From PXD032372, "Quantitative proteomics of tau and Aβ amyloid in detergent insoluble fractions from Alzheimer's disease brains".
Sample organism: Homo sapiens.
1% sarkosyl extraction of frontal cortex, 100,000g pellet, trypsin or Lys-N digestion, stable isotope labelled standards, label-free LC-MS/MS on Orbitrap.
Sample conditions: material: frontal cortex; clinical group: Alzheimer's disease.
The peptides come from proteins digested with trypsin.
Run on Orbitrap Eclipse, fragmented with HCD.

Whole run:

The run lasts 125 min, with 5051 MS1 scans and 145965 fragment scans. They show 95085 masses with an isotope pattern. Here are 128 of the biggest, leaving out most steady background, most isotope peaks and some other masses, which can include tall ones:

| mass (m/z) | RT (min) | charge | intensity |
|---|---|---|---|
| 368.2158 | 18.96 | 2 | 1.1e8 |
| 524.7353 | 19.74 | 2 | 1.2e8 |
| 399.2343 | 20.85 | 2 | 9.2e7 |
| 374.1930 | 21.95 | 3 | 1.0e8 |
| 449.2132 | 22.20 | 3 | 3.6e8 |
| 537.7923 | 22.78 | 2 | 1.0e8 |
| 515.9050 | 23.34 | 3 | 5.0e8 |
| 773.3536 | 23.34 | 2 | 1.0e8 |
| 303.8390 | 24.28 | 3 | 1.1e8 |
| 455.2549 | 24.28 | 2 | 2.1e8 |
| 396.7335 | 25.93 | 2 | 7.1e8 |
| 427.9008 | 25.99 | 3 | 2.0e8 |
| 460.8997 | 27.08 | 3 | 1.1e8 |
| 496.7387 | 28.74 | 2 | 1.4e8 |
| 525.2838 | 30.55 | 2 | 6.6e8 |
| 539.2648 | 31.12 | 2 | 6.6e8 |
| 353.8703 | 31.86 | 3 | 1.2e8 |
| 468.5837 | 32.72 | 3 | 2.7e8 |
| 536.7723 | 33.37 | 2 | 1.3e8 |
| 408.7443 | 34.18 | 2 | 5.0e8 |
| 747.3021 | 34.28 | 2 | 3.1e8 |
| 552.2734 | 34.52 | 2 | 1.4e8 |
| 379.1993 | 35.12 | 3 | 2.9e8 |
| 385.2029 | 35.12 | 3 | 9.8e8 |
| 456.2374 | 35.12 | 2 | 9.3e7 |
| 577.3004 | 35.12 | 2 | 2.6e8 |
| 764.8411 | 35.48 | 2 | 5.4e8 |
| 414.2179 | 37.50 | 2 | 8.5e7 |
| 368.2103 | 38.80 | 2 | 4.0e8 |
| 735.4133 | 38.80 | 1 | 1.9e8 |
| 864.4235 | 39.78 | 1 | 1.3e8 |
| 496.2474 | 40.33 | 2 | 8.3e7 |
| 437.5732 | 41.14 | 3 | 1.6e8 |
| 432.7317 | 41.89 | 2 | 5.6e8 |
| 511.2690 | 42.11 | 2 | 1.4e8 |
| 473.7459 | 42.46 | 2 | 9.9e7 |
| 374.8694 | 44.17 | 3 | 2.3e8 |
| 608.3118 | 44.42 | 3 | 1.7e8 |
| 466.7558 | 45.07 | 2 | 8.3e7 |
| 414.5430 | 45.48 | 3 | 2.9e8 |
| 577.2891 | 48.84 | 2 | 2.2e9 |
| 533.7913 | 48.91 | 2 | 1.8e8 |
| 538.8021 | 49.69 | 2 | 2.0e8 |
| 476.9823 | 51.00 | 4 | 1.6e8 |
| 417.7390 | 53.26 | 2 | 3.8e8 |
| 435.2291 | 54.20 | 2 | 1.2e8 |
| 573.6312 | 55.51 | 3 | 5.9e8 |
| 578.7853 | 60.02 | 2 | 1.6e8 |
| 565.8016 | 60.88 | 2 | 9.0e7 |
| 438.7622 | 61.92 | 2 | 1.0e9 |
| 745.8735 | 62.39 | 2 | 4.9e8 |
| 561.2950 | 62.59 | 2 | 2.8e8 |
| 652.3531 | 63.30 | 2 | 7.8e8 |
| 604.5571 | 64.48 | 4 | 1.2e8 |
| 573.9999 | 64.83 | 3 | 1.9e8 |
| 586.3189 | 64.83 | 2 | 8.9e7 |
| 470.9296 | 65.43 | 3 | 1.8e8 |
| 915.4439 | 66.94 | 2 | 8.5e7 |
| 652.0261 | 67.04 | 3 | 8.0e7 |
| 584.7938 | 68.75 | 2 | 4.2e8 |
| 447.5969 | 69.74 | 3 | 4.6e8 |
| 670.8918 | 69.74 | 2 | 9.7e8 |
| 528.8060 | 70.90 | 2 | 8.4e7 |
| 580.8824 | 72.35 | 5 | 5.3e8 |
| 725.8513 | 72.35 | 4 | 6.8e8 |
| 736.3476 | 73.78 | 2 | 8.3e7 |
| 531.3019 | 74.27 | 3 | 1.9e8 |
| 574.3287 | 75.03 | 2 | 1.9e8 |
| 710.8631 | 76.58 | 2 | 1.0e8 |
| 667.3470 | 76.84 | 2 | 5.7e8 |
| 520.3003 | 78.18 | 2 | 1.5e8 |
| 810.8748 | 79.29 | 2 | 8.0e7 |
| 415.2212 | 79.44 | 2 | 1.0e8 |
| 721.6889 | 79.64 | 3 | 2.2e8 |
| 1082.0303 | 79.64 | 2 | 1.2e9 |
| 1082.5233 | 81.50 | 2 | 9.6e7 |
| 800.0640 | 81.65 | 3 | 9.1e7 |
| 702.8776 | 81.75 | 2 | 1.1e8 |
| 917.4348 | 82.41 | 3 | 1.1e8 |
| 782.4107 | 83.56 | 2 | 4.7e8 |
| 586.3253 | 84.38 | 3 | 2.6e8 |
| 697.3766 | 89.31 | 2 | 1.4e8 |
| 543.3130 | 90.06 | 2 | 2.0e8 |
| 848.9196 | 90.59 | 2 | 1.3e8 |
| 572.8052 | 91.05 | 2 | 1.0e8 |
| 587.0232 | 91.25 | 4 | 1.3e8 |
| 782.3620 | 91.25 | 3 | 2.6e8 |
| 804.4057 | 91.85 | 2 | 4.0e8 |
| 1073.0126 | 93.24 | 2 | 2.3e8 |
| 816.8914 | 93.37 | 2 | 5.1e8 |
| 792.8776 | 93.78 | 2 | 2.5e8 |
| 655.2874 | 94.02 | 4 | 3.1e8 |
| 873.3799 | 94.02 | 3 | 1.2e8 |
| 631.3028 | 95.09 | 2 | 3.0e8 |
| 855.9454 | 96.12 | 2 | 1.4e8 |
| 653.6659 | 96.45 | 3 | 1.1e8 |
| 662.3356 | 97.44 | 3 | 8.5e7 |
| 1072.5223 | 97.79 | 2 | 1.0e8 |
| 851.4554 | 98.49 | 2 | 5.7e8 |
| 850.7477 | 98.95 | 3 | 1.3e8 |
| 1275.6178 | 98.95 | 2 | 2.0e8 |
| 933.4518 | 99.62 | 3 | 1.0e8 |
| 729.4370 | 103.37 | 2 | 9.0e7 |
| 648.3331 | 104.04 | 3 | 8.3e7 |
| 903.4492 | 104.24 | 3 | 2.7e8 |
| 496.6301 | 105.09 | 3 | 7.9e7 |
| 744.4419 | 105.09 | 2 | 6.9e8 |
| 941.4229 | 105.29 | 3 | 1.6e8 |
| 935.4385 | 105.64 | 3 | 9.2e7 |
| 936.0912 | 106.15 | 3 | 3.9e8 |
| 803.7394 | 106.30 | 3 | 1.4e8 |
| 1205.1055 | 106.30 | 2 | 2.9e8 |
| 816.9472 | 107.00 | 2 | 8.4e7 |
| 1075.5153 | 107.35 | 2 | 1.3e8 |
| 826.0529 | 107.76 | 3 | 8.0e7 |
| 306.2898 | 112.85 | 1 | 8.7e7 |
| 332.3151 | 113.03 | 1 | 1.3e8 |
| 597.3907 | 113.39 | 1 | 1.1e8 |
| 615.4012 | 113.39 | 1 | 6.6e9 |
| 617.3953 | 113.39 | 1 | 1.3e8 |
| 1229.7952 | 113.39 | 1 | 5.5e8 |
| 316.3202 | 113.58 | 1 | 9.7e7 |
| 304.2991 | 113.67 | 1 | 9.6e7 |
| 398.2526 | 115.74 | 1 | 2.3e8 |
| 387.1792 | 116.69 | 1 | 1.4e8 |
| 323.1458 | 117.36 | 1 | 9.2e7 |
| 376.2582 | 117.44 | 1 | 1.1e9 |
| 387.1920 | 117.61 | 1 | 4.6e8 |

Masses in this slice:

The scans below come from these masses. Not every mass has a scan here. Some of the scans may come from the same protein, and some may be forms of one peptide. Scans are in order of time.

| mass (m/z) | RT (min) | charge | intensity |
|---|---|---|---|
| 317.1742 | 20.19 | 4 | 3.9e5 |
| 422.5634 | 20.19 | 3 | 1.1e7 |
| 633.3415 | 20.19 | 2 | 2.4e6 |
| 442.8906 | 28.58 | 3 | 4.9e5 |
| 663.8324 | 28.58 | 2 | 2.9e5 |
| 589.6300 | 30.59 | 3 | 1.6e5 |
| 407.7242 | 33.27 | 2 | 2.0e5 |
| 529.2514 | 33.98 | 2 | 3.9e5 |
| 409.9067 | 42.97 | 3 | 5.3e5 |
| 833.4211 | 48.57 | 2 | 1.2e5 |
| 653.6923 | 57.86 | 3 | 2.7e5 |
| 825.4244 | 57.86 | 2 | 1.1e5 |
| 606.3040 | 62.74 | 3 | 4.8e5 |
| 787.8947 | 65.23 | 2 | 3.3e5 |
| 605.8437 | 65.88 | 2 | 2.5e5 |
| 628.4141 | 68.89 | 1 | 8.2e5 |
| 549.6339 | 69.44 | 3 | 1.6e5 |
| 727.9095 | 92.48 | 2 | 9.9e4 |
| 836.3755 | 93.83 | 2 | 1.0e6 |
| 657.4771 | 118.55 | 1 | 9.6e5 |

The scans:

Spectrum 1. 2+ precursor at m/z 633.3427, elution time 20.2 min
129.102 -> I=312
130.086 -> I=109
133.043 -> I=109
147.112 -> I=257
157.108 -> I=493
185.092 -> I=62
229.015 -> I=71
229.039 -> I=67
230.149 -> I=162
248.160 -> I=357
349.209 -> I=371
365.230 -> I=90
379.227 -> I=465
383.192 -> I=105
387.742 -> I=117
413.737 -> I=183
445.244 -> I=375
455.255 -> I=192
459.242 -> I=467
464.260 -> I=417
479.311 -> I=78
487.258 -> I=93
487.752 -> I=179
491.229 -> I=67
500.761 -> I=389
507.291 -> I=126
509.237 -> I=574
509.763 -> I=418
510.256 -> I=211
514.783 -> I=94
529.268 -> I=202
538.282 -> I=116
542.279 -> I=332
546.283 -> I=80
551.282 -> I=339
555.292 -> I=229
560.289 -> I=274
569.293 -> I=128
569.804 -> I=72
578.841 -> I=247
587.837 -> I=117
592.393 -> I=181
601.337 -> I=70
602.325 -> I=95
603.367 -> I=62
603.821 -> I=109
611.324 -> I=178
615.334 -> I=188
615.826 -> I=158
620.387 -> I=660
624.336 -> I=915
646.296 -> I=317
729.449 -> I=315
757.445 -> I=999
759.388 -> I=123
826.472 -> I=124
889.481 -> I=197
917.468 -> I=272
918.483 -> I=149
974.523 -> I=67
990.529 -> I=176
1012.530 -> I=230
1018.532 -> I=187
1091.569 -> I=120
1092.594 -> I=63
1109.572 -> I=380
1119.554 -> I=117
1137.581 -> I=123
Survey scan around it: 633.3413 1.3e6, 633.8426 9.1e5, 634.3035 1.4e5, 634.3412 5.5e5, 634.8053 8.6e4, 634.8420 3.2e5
Peptide candidates:
- RPPGVLHC[Carbamidomethyl]TTK (prob. 0.99)
Protein: 2',3'-cyclic-nucleotide 3'-phosphodiesterase (CNP, P09543)
Ion assignments:
* 757.445 = b7
* 624.336 = precursor-H2O^2+
* 620.387 = b6
* 509.237 = y4
* 459.242 = b8^2+
* 379.227 = b7^2+
* 509.763 = b9^2+
* 500.761 = b9-H2O^2+
* 1109.572 = y10
* 349.209 = y3
* 248.160 = y2
* 551.282 = b10-H2O^2+
* 646.296 = y5
* 729.449 = a7
* 129.102 = y1-H2O
* 560.289 = b10^2+
* 917.468 = b8
* 147.112 = y1
* 1012.530 = y9
* 555.292 = y10^2+
* 889.481 = a8
* 1018.532 = b9
* 592.393 = a6
* 990.529 = a9
* 230.149 = y2-H2O
* 759.388 = y6
* 1091.569 = y10-H2O
* 133.043 = C(cam) immonium
* 130.086 = y1-NH3
* 546.283 = y10-H2O^2+
* 491.229 = y4-H2O

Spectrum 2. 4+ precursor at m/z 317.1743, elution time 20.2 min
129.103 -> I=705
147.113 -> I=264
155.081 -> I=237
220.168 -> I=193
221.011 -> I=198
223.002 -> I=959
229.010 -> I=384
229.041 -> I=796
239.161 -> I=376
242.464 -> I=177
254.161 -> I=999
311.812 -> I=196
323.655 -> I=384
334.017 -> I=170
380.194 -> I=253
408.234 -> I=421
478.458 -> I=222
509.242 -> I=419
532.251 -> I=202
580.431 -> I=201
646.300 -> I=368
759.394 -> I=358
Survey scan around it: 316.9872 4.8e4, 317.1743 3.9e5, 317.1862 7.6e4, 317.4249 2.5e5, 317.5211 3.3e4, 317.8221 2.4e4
Same neutral mass as scan 1, in a different charge state and at about the same time. The peaks in common include that scan's y1, y4, y5 and y6.
Peptide candidates:
- RPPGVLHC[Carbamidomethyl]TTK (prob. 0.99)
Protein: 2',3'-cyclic-nucleotide 3'-phosphodiesterase (CNP, P09543)
Ion assignments:
* 254.161 = b2
* 129.103 = y1-H2O
* 408.234 = b4
* 509.242 = y4
* 323.655 = y5^2+
* 646.300 = y5
* 759.394 = y6
* 147.113 = y1
* 380.194 = y6^2+
* 155.081 = internal PG

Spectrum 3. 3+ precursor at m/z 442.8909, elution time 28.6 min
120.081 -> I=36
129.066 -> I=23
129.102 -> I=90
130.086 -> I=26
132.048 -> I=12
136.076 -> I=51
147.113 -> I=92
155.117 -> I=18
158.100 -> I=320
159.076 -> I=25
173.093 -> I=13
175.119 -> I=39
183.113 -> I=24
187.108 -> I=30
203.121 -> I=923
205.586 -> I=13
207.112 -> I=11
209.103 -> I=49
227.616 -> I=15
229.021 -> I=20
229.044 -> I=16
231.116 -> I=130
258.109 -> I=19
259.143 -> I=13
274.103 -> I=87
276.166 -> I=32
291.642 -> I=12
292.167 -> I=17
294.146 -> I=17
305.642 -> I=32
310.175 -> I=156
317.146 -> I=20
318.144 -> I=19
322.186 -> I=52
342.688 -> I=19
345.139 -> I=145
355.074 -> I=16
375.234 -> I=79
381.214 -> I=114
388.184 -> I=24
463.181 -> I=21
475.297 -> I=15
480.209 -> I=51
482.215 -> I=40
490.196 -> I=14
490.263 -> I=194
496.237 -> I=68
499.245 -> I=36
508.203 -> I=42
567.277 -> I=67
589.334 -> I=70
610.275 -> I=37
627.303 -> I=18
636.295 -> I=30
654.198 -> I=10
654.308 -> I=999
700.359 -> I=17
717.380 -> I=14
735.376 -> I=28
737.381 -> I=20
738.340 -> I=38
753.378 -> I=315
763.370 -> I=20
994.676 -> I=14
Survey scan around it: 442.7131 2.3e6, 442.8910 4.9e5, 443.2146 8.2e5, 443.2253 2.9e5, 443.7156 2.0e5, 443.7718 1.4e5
Peptide candidates:
- AHLC[Carbamidomethyl]QQVDVTR (prob. 0.90)
Protein: Mitofusin-2 (MFN2, O95140)
Ion assignments:
* 490.263 = y4
* 375.234 = y3
* 589.334 = y5
* 322.186 = b3
* 209.103 = b2
* 482.215 = b4
* 175.119 = y1
* 738.340 = b6
* 610.275 = b5
* 305.642 = b5^2+
* 276.166 = y2
* 700.359 = y6-NH3
* 717.380 = y6
* 259.143 = y2-NH3

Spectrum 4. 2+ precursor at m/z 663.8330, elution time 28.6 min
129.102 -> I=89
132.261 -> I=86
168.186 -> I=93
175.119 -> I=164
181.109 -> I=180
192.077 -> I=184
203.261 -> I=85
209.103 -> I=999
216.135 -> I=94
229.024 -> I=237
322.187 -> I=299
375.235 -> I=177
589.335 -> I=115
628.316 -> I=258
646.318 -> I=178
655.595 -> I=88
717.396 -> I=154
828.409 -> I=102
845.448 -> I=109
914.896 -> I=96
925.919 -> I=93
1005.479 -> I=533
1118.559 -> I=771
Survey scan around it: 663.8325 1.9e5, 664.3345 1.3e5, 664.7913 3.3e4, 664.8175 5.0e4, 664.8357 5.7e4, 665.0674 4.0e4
The same neutral mass as scan 3, at another charge and at about the same time. The peaks in common include that scan's b2, b3, y1, y3, y5 and y6.
Peptide candidates:
- AHLC[Carbamidomethyl]QQVDVTR (prob. 0.99)
Protein: Mitofusin-2 (MFN2, O95140)
Ion assignments:
* 209.103 = b2
* 1118.559 = y9
* 1005.479 = y8
* 322.187 = b3
* 628.316 = y10^2+
* 181.109 = a2
* 375.235 = y3
* 175.119 = y1
* 717.396 = y6
* 589.335 = y5
* 845.448 = y7

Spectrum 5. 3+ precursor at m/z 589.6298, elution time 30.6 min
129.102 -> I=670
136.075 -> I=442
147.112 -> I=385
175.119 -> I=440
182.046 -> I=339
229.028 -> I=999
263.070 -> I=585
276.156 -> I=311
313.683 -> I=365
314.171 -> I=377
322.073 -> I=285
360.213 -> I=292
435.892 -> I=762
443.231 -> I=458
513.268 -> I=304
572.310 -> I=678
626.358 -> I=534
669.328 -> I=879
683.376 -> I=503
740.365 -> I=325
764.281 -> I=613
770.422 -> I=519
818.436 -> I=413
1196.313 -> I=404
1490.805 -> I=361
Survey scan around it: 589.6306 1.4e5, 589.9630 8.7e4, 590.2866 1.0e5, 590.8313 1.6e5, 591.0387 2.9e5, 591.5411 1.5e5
Peptide candidates:
- RNTAPEAQESGPPSGLR (prob. 0.90)
Protein: Ankyrin repeat domain-containing protein 34A (ANKRD34A, Q69YU3)
Ion assignments:
* 669.328 = b6
* 626.358 = y6
* 770.422 = y8
* 683.376 = y7
* 443.231 = b4
* 175.119 = y1
* 313.683 = y6^2+
* 740.365 = b7

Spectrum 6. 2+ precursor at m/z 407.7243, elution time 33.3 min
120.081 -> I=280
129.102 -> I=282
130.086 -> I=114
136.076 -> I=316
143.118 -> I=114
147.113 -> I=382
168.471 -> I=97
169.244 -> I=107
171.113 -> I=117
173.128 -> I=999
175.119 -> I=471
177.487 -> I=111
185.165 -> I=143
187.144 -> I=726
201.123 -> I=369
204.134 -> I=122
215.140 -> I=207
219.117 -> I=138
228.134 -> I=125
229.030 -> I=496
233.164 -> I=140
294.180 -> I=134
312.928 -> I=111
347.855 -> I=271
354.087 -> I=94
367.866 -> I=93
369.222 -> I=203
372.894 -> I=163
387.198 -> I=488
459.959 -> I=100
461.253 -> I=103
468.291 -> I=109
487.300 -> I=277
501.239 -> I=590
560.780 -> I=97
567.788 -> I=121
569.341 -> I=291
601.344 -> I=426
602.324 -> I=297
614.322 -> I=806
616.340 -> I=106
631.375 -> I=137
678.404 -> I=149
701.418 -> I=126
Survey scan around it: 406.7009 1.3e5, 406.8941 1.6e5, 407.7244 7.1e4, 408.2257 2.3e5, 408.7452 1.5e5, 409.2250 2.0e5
Peptide candidates:
- SLINPDR (prob. 0.60)
Protein: ATP-binding cassette sub-family E member 1 (ABCE1, P61221), if the peptide is right
Ion assignments:
* 173.128 = a2
* 614.322 = y5
* 501.239 = y4
* 387.198 = y3
* 175.119 = y1
* 201.123 = b2

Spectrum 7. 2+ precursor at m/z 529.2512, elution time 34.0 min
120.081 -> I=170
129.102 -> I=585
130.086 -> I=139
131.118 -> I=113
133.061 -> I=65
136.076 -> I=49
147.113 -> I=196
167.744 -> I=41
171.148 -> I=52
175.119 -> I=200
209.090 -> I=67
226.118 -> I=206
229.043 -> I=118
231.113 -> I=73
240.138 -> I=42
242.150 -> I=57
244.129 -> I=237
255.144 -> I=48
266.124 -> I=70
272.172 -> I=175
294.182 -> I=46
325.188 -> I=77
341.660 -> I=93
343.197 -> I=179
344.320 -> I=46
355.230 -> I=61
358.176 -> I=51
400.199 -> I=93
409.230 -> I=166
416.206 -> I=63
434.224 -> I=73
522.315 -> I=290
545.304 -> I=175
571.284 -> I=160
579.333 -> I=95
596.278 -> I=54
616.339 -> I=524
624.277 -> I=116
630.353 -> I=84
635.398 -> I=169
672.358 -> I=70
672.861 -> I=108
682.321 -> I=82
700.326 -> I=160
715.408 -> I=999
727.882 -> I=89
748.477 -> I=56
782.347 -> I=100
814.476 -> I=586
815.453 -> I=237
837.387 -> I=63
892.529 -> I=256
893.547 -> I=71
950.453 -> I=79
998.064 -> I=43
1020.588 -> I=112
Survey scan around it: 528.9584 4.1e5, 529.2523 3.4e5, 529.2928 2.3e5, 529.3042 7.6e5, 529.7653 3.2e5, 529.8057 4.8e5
Peptide candidates:
- [Gln->pyro-Glu]-QFVEHASEK (prob. 0.99)
Protein: Mitofusin-2 (MFN2, O95140)
Ion assignments:
* 129.102 = y1-H2O
* 147.113 = y1
* 120.081 = F immonium
* 571.284 = y5
* 700.326 = y6
* 130.086 = y1-NH3
* 624.277 = b5
* 782.347 = b7
* 341.660 = y6-H2O^2+
* 400.199 = y7^2+
* 682.321 = y6-H2O
* 434.224 = y4
* 231.113 = a2
* 358.176 = b3
Probable co-eluting peptide: LQGEHQGSLIIHPR (3+), giving y1 175.119, b2 242.150, y2 272.172, y3 409.230, y4 522.315, y5 635.398, b8 837.387, y9 1020.588

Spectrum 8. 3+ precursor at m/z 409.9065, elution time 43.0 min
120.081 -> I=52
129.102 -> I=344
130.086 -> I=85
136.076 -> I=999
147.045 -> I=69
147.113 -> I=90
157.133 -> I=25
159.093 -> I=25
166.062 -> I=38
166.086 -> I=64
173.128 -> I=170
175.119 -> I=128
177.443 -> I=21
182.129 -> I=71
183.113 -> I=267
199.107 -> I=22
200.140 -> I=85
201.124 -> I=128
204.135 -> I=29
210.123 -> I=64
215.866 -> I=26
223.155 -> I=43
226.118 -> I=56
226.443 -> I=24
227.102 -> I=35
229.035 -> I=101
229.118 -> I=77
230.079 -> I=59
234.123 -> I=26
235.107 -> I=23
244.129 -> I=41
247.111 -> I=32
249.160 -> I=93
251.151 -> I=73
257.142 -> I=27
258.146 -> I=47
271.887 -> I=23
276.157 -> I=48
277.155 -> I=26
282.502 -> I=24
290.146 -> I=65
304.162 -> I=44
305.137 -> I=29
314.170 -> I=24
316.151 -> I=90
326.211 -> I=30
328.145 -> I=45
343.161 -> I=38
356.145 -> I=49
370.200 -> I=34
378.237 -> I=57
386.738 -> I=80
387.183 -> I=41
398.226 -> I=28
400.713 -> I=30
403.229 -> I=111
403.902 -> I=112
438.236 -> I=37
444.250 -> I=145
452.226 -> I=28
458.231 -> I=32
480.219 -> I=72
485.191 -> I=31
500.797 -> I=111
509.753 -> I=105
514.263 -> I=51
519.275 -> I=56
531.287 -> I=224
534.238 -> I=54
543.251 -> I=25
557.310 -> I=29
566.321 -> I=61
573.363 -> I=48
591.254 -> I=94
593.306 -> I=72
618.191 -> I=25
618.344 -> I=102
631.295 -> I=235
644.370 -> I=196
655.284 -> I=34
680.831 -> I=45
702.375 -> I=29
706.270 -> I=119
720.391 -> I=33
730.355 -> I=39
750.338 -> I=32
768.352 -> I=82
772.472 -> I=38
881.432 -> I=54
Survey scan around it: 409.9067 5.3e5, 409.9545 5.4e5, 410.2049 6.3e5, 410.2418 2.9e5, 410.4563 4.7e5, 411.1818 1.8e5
Peptide candidates:
- QVLDKLQVER (prob. 0.99)
Protein: Translation factor GUF1, mitochondrial (GUF1, Q8N442)
Ion assignments:
* 531.287 = y4
* 644.370 = y5
* 444.250 = y7^2+
* 175.119 = y1
* 403.902 = precursor-H2O^3+
* 500.797 = y8^2+
* 403.229 = y3
* 200.140 = a2
* 386.738 = y6^2+
* 210.123 = b2-H2O
* 566.321 = b5-H2O
* 514.263 = y4-NH3
* 304.162 = y2
* 772.472 = y6
* 438.236 = b4-H2O
* 257.142 = y4-H2O^2+
Probable co-eluting peptide: YLDNIHLHPEEEK (4+), giving y1 147.113, y2 276.157, b2 277.155, y4 534.238, y5 631.295, y6 768.352, y7 881.432

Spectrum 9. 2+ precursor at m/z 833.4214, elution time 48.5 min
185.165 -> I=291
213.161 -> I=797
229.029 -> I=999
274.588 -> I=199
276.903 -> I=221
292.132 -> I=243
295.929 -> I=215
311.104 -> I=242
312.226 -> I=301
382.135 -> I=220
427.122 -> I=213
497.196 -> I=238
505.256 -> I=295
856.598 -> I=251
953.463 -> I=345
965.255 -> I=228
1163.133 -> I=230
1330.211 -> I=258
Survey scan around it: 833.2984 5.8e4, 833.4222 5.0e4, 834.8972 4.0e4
Peptide candidates:
- VLVANSESTLM[Oxidation]QTEK (prob. 0.85)
Protein: Mitofusin-2 (MFN2, O95140)
Ion assignments:
* 213.161 = b2
* 953.463 = y8
* 312.226 = b3
* 505.256 = y4
* 185.165 = a2

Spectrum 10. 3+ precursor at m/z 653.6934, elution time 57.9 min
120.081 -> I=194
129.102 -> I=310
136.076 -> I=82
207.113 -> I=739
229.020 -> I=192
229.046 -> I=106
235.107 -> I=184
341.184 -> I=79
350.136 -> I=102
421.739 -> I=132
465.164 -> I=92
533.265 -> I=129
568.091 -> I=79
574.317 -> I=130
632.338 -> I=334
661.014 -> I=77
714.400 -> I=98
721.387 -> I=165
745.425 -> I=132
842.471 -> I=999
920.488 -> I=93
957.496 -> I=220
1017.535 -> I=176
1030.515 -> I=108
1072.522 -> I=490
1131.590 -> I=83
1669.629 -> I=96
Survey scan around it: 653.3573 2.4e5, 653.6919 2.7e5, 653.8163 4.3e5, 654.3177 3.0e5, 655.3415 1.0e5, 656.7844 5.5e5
Peptide candidates:
- EKEITIINPAQFPDKSK selected as M+1 (prob. 0.90)
Protein: Translation factor GUF1, mitochondrial (GUF1, Q8N442)
Ion assignments:
* 129.102 = y1-H2O
* 120.081 = F immonium
* 1017.535 = y9
* 721.387 = y6
* 574.317 = y5
* 714.400 = b6
* 920.488 = y8
* 1131.590 = y10

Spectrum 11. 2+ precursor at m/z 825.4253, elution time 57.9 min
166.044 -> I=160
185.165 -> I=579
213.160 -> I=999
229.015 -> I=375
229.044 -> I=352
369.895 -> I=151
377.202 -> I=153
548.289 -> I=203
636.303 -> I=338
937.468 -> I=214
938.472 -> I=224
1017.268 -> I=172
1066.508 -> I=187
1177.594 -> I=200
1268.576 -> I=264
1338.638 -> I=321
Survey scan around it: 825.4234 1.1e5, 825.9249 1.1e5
Peptide candidates:
- VLVANSESTLMQTEK (prob. 0.90)
Protein: Mitofusin-2 (MFN2, O95140)
Ion assignments:
* 213.160 = b2
* 185.165 = a2
* 636.303 = y5
* 938.472 = y8 M+1
* 937.468 = y8
* 1066.508 = y9
* 377.202 = y3

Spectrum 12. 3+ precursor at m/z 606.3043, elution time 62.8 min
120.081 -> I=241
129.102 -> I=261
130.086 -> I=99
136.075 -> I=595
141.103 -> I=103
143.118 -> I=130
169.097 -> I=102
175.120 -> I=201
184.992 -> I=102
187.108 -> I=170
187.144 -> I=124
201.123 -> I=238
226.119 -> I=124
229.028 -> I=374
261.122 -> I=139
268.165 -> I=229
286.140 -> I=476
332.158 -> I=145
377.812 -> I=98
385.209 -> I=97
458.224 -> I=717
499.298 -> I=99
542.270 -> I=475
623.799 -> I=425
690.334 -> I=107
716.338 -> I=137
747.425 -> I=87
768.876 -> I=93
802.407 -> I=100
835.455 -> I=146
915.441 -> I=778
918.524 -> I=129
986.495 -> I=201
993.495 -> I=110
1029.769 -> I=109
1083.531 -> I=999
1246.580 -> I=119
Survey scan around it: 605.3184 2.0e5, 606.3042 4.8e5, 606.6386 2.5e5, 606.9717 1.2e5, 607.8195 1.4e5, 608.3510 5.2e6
Peptide candidates:
- DGLVSVYPAPQYQSHR (prob. 0.99)
Protein: Synapse differentiation-inducing gene protein 1 (SYNDIG1, Q9H7V2)
Ion assignments:
* 1083.531 = y9
* 915.441 = y7
* 458.224 = y7^2+
* 136.075 = Y immonium
* 286.140 = b3
* 542.270 = y9^2+
* 623.799 = y10^2+
* 175.120 = y1
* 986.495 = y8
* 187.108 = internal VS
* 332.158 = internal YPA
* 261.122 = internal YP
* 226.119 = internal PQ
* 1246.580 = y10
* 690.334 = y5
* 141.103 = internal PA-CO
* 169.097 = internal PA
* 385.209 = b4

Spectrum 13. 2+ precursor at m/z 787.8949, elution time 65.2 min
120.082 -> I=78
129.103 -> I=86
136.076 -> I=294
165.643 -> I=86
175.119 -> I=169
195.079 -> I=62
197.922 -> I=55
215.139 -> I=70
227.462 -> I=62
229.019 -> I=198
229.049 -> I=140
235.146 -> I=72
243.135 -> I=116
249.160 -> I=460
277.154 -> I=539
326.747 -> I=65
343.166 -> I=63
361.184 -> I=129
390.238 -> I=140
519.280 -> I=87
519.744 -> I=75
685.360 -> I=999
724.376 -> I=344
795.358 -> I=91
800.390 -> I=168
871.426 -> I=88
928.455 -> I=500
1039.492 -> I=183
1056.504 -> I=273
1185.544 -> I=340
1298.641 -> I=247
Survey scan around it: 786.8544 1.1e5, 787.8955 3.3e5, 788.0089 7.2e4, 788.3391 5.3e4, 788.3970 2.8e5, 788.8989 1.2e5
Peptide candidates:
- YLLEQGADPNIADR (prob. 0.99)
Protein: Ankyrin repeat domain-containing protein 34A (ANKRD34A, Q69YU3)
Ion assignments:
* 685.360 = y6
* 277.154 = b2
* 928.455 = y9
* 249.160 = a2
* 1185.544 = y11
* 136.076 = Y immonium
* 1056.504 = y10
* 1298.641 = y12
* 175.119 = y1
* 800.390 = y7
* 390.238 = b3
* 361.184 = y3
* 243.135 = internal LE
* 871.426 = y8
* 519.280 = b4
* 215.139 = internal LE-CO

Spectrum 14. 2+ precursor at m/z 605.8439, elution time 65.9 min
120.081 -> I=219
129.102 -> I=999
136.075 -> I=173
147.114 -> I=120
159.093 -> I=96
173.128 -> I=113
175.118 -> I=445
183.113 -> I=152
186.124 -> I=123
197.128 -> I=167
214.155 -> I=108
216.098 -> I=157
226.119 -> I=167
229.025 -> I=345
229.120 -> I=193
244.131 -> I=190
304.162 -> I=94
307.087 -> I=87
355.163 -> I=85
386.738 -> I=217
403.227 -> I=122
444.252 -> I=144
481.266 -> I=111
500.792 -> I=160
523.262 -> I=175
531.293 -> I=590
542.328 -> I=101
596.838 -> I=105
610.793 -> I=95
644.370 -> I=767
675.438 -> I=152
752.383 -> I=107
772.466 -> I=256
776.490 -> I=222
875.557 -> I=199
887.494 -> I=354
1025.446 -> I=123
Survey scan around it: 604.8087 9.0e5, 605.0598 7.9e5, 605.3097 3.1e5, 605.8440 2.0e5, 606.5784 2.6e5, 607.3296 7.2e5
Against scan 8, the neutral mass is about 17.02 Da lighter. Shared peaks include that scan's y2, y3, y4, y5, y6, y6^2+, y7^2+ and y8^2+.
Peptide candidates:
- [Gln->pyro-Glu]-QVLDKLQVER (prob. 0.99)
Protein: Translation factor GUF1, mitochondrial (GUF1, Q8N442)
Ion assignments:
* 644.370 = y5
* 531.293 = y4
* 175.118 = y1
* 887.494 = y7
* 772.466 = y6
* 386.738 = y6^2+
* 229.120 = internal LD
* 244.131 = internal DK
* 500.792 = y8^2+
* 183.113 = a2
* 444.252 = y7^2+
* 403.227 = y3
* 596.838 = precursor-H2O^2+
* 304.162 = y2

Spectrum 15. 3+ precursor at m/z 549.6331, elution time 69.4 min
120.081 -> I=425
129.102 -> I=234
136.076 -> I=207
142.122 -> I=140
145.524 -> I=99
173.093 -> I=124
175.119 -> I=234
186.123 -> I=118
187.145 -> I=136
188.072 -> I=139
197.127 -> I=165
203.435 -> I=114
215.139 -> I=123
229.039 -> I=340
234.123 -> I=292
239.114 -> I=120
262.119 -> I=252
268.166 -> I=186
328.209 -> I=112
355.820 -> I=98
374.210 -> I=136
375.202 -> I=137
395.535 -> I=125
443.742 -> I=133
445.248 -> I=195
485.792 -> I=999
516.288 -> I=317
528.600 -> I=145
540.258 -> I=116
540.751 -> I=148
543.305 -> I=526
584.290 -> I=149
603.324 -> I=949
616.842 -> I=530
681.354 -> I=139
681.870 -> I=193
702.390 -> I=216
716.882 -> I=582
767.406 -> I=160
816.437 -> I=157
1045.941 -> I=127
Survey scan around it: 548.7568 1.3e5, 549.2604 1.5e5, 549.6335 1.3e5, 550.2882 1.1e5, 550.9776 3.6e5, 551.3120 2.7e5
Peptide candidates:
- LTAEFN[Deamidated]GLTLTGRPR (prob. 0.98)
Protein: Ankyrin repeat domain-containing protein 34A (ANKRD34A, Q69YU3)
Ion assignments:
* 485.792 = y9^2+
* 716.882 = y13^2+
* 616.842 = y11^2+
* 543.305 = y10^2+
* 120.081 = F immonium
* 175.119 = y1
* 268.166 = b3-H2O
* 197.127 = b2-H2O
* 767.406 = y14^2+
* 187.145 = a2
* 173.093 = internal TA
* 215.139 = b2

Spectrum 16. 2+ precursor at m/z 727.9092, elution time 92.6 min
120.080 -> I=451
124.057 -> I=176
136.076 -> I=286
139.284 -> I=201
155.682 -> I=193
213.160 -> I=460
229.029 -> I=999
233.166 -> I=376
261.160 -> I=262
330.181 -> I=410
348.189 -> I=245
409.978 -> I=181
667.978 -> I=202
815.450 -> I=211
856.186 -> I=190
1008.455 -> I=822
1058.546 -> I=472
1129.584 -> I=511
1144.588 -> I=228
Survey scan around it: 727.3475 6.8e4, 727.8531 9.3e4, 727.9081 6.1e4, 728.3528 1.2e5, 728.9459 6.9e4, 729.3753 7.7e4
Peptide candidates:
- VLLAGADVNLAWGR (prob. 0.90)
Protein: ATP-binding cassette sub-family F member 3 (ABCF3, Q9NUQ8)
Ion assignments:
* 1129.584 = y11
* 1058.546 = y10
* 213.160 = b2
* 815.450 = y7

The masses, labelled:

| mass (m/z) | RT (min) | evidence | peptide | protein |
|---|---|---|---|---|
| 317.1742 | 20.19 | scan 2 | RPPGVLHC[Carbamidomethyl]TTK | CNP |
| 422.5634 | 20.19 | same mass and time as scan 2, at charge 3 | RPPGVLHC[Carbamidomethyl]TTK | CNP |
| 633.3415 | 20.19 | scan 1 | RPPGVLHC[Carbamidomethyl]TTK | CNP |
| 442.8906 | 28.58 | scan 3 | AHLC[Carbamidomethyl]QQVDVTR | MFN2 |
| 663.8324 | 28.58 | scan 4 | AHLC[Carbamidomethyl]QQVDVTR | MFN2 |
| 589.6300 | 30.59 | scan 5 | RNTAPEAQESGPPSGLR | ANKRD34A |
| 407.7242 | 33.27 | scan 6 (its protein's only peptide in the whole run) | SLINPDR (uncertain) | ABCE1, if the peptide is right (rests on one peptide) |
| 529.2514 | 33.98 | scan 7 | [Gln->pyro-Glu]-QFVEHASEK | MFN2 |
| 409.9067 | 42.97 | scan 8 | QVLDKLQVER | GUF1 |
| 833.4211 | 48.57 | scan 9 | VLVANSESTLM[Oxidation]QTEK | MFN2 |
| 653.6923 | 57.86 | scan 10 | EKEITIINPAQFPDKSK selected as M+1 | GUF1 |
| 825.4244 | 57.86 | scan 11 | VLVANSESTLMQTEK | MFN2 |
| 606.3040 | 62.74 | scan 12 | DGLVSVYPAPQYQSHR | SYNDIG1 |
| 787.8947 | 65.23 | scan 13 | YLLEQGADPNIADR | ANKRD34A |
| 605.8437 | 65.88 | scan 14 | [Gln->pyro-Glu]-QVLDKLQVER | GUF1 |
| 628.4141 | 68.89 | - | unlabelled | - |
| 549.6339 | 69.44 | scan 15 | LTAEFN[Deamidated]GLTLTGRPR | ANKRD34A |
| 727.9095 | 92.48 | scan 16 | VLLAGADVNLAWGR | ABCF3 |
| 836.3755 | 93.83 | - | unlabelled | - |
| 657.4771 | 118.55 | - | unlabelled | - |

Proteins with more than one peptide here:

- Scans 3, 4, 7, 9 and 11: 3 peptides of Mitofusin-2 (MFN2, O95140). These scans cover residues 224-238, 664-672 and 697-707 of its 757 residues.
- Scans 5, 13 and 15: 3 peptides of Ankyrin repeat domain-containing protein 34A (ANKRD34A, Q69YU3). These scans cover residues 62-75, 271-285 and 314-330 of its 496 residues.
- Scans 8, 10 and 14: 2 peptides of Translation factor GUF1, mitochondrial (GUF1, Q8N442). These scans cover residues 103-112 and 449-465 of its 669 residues.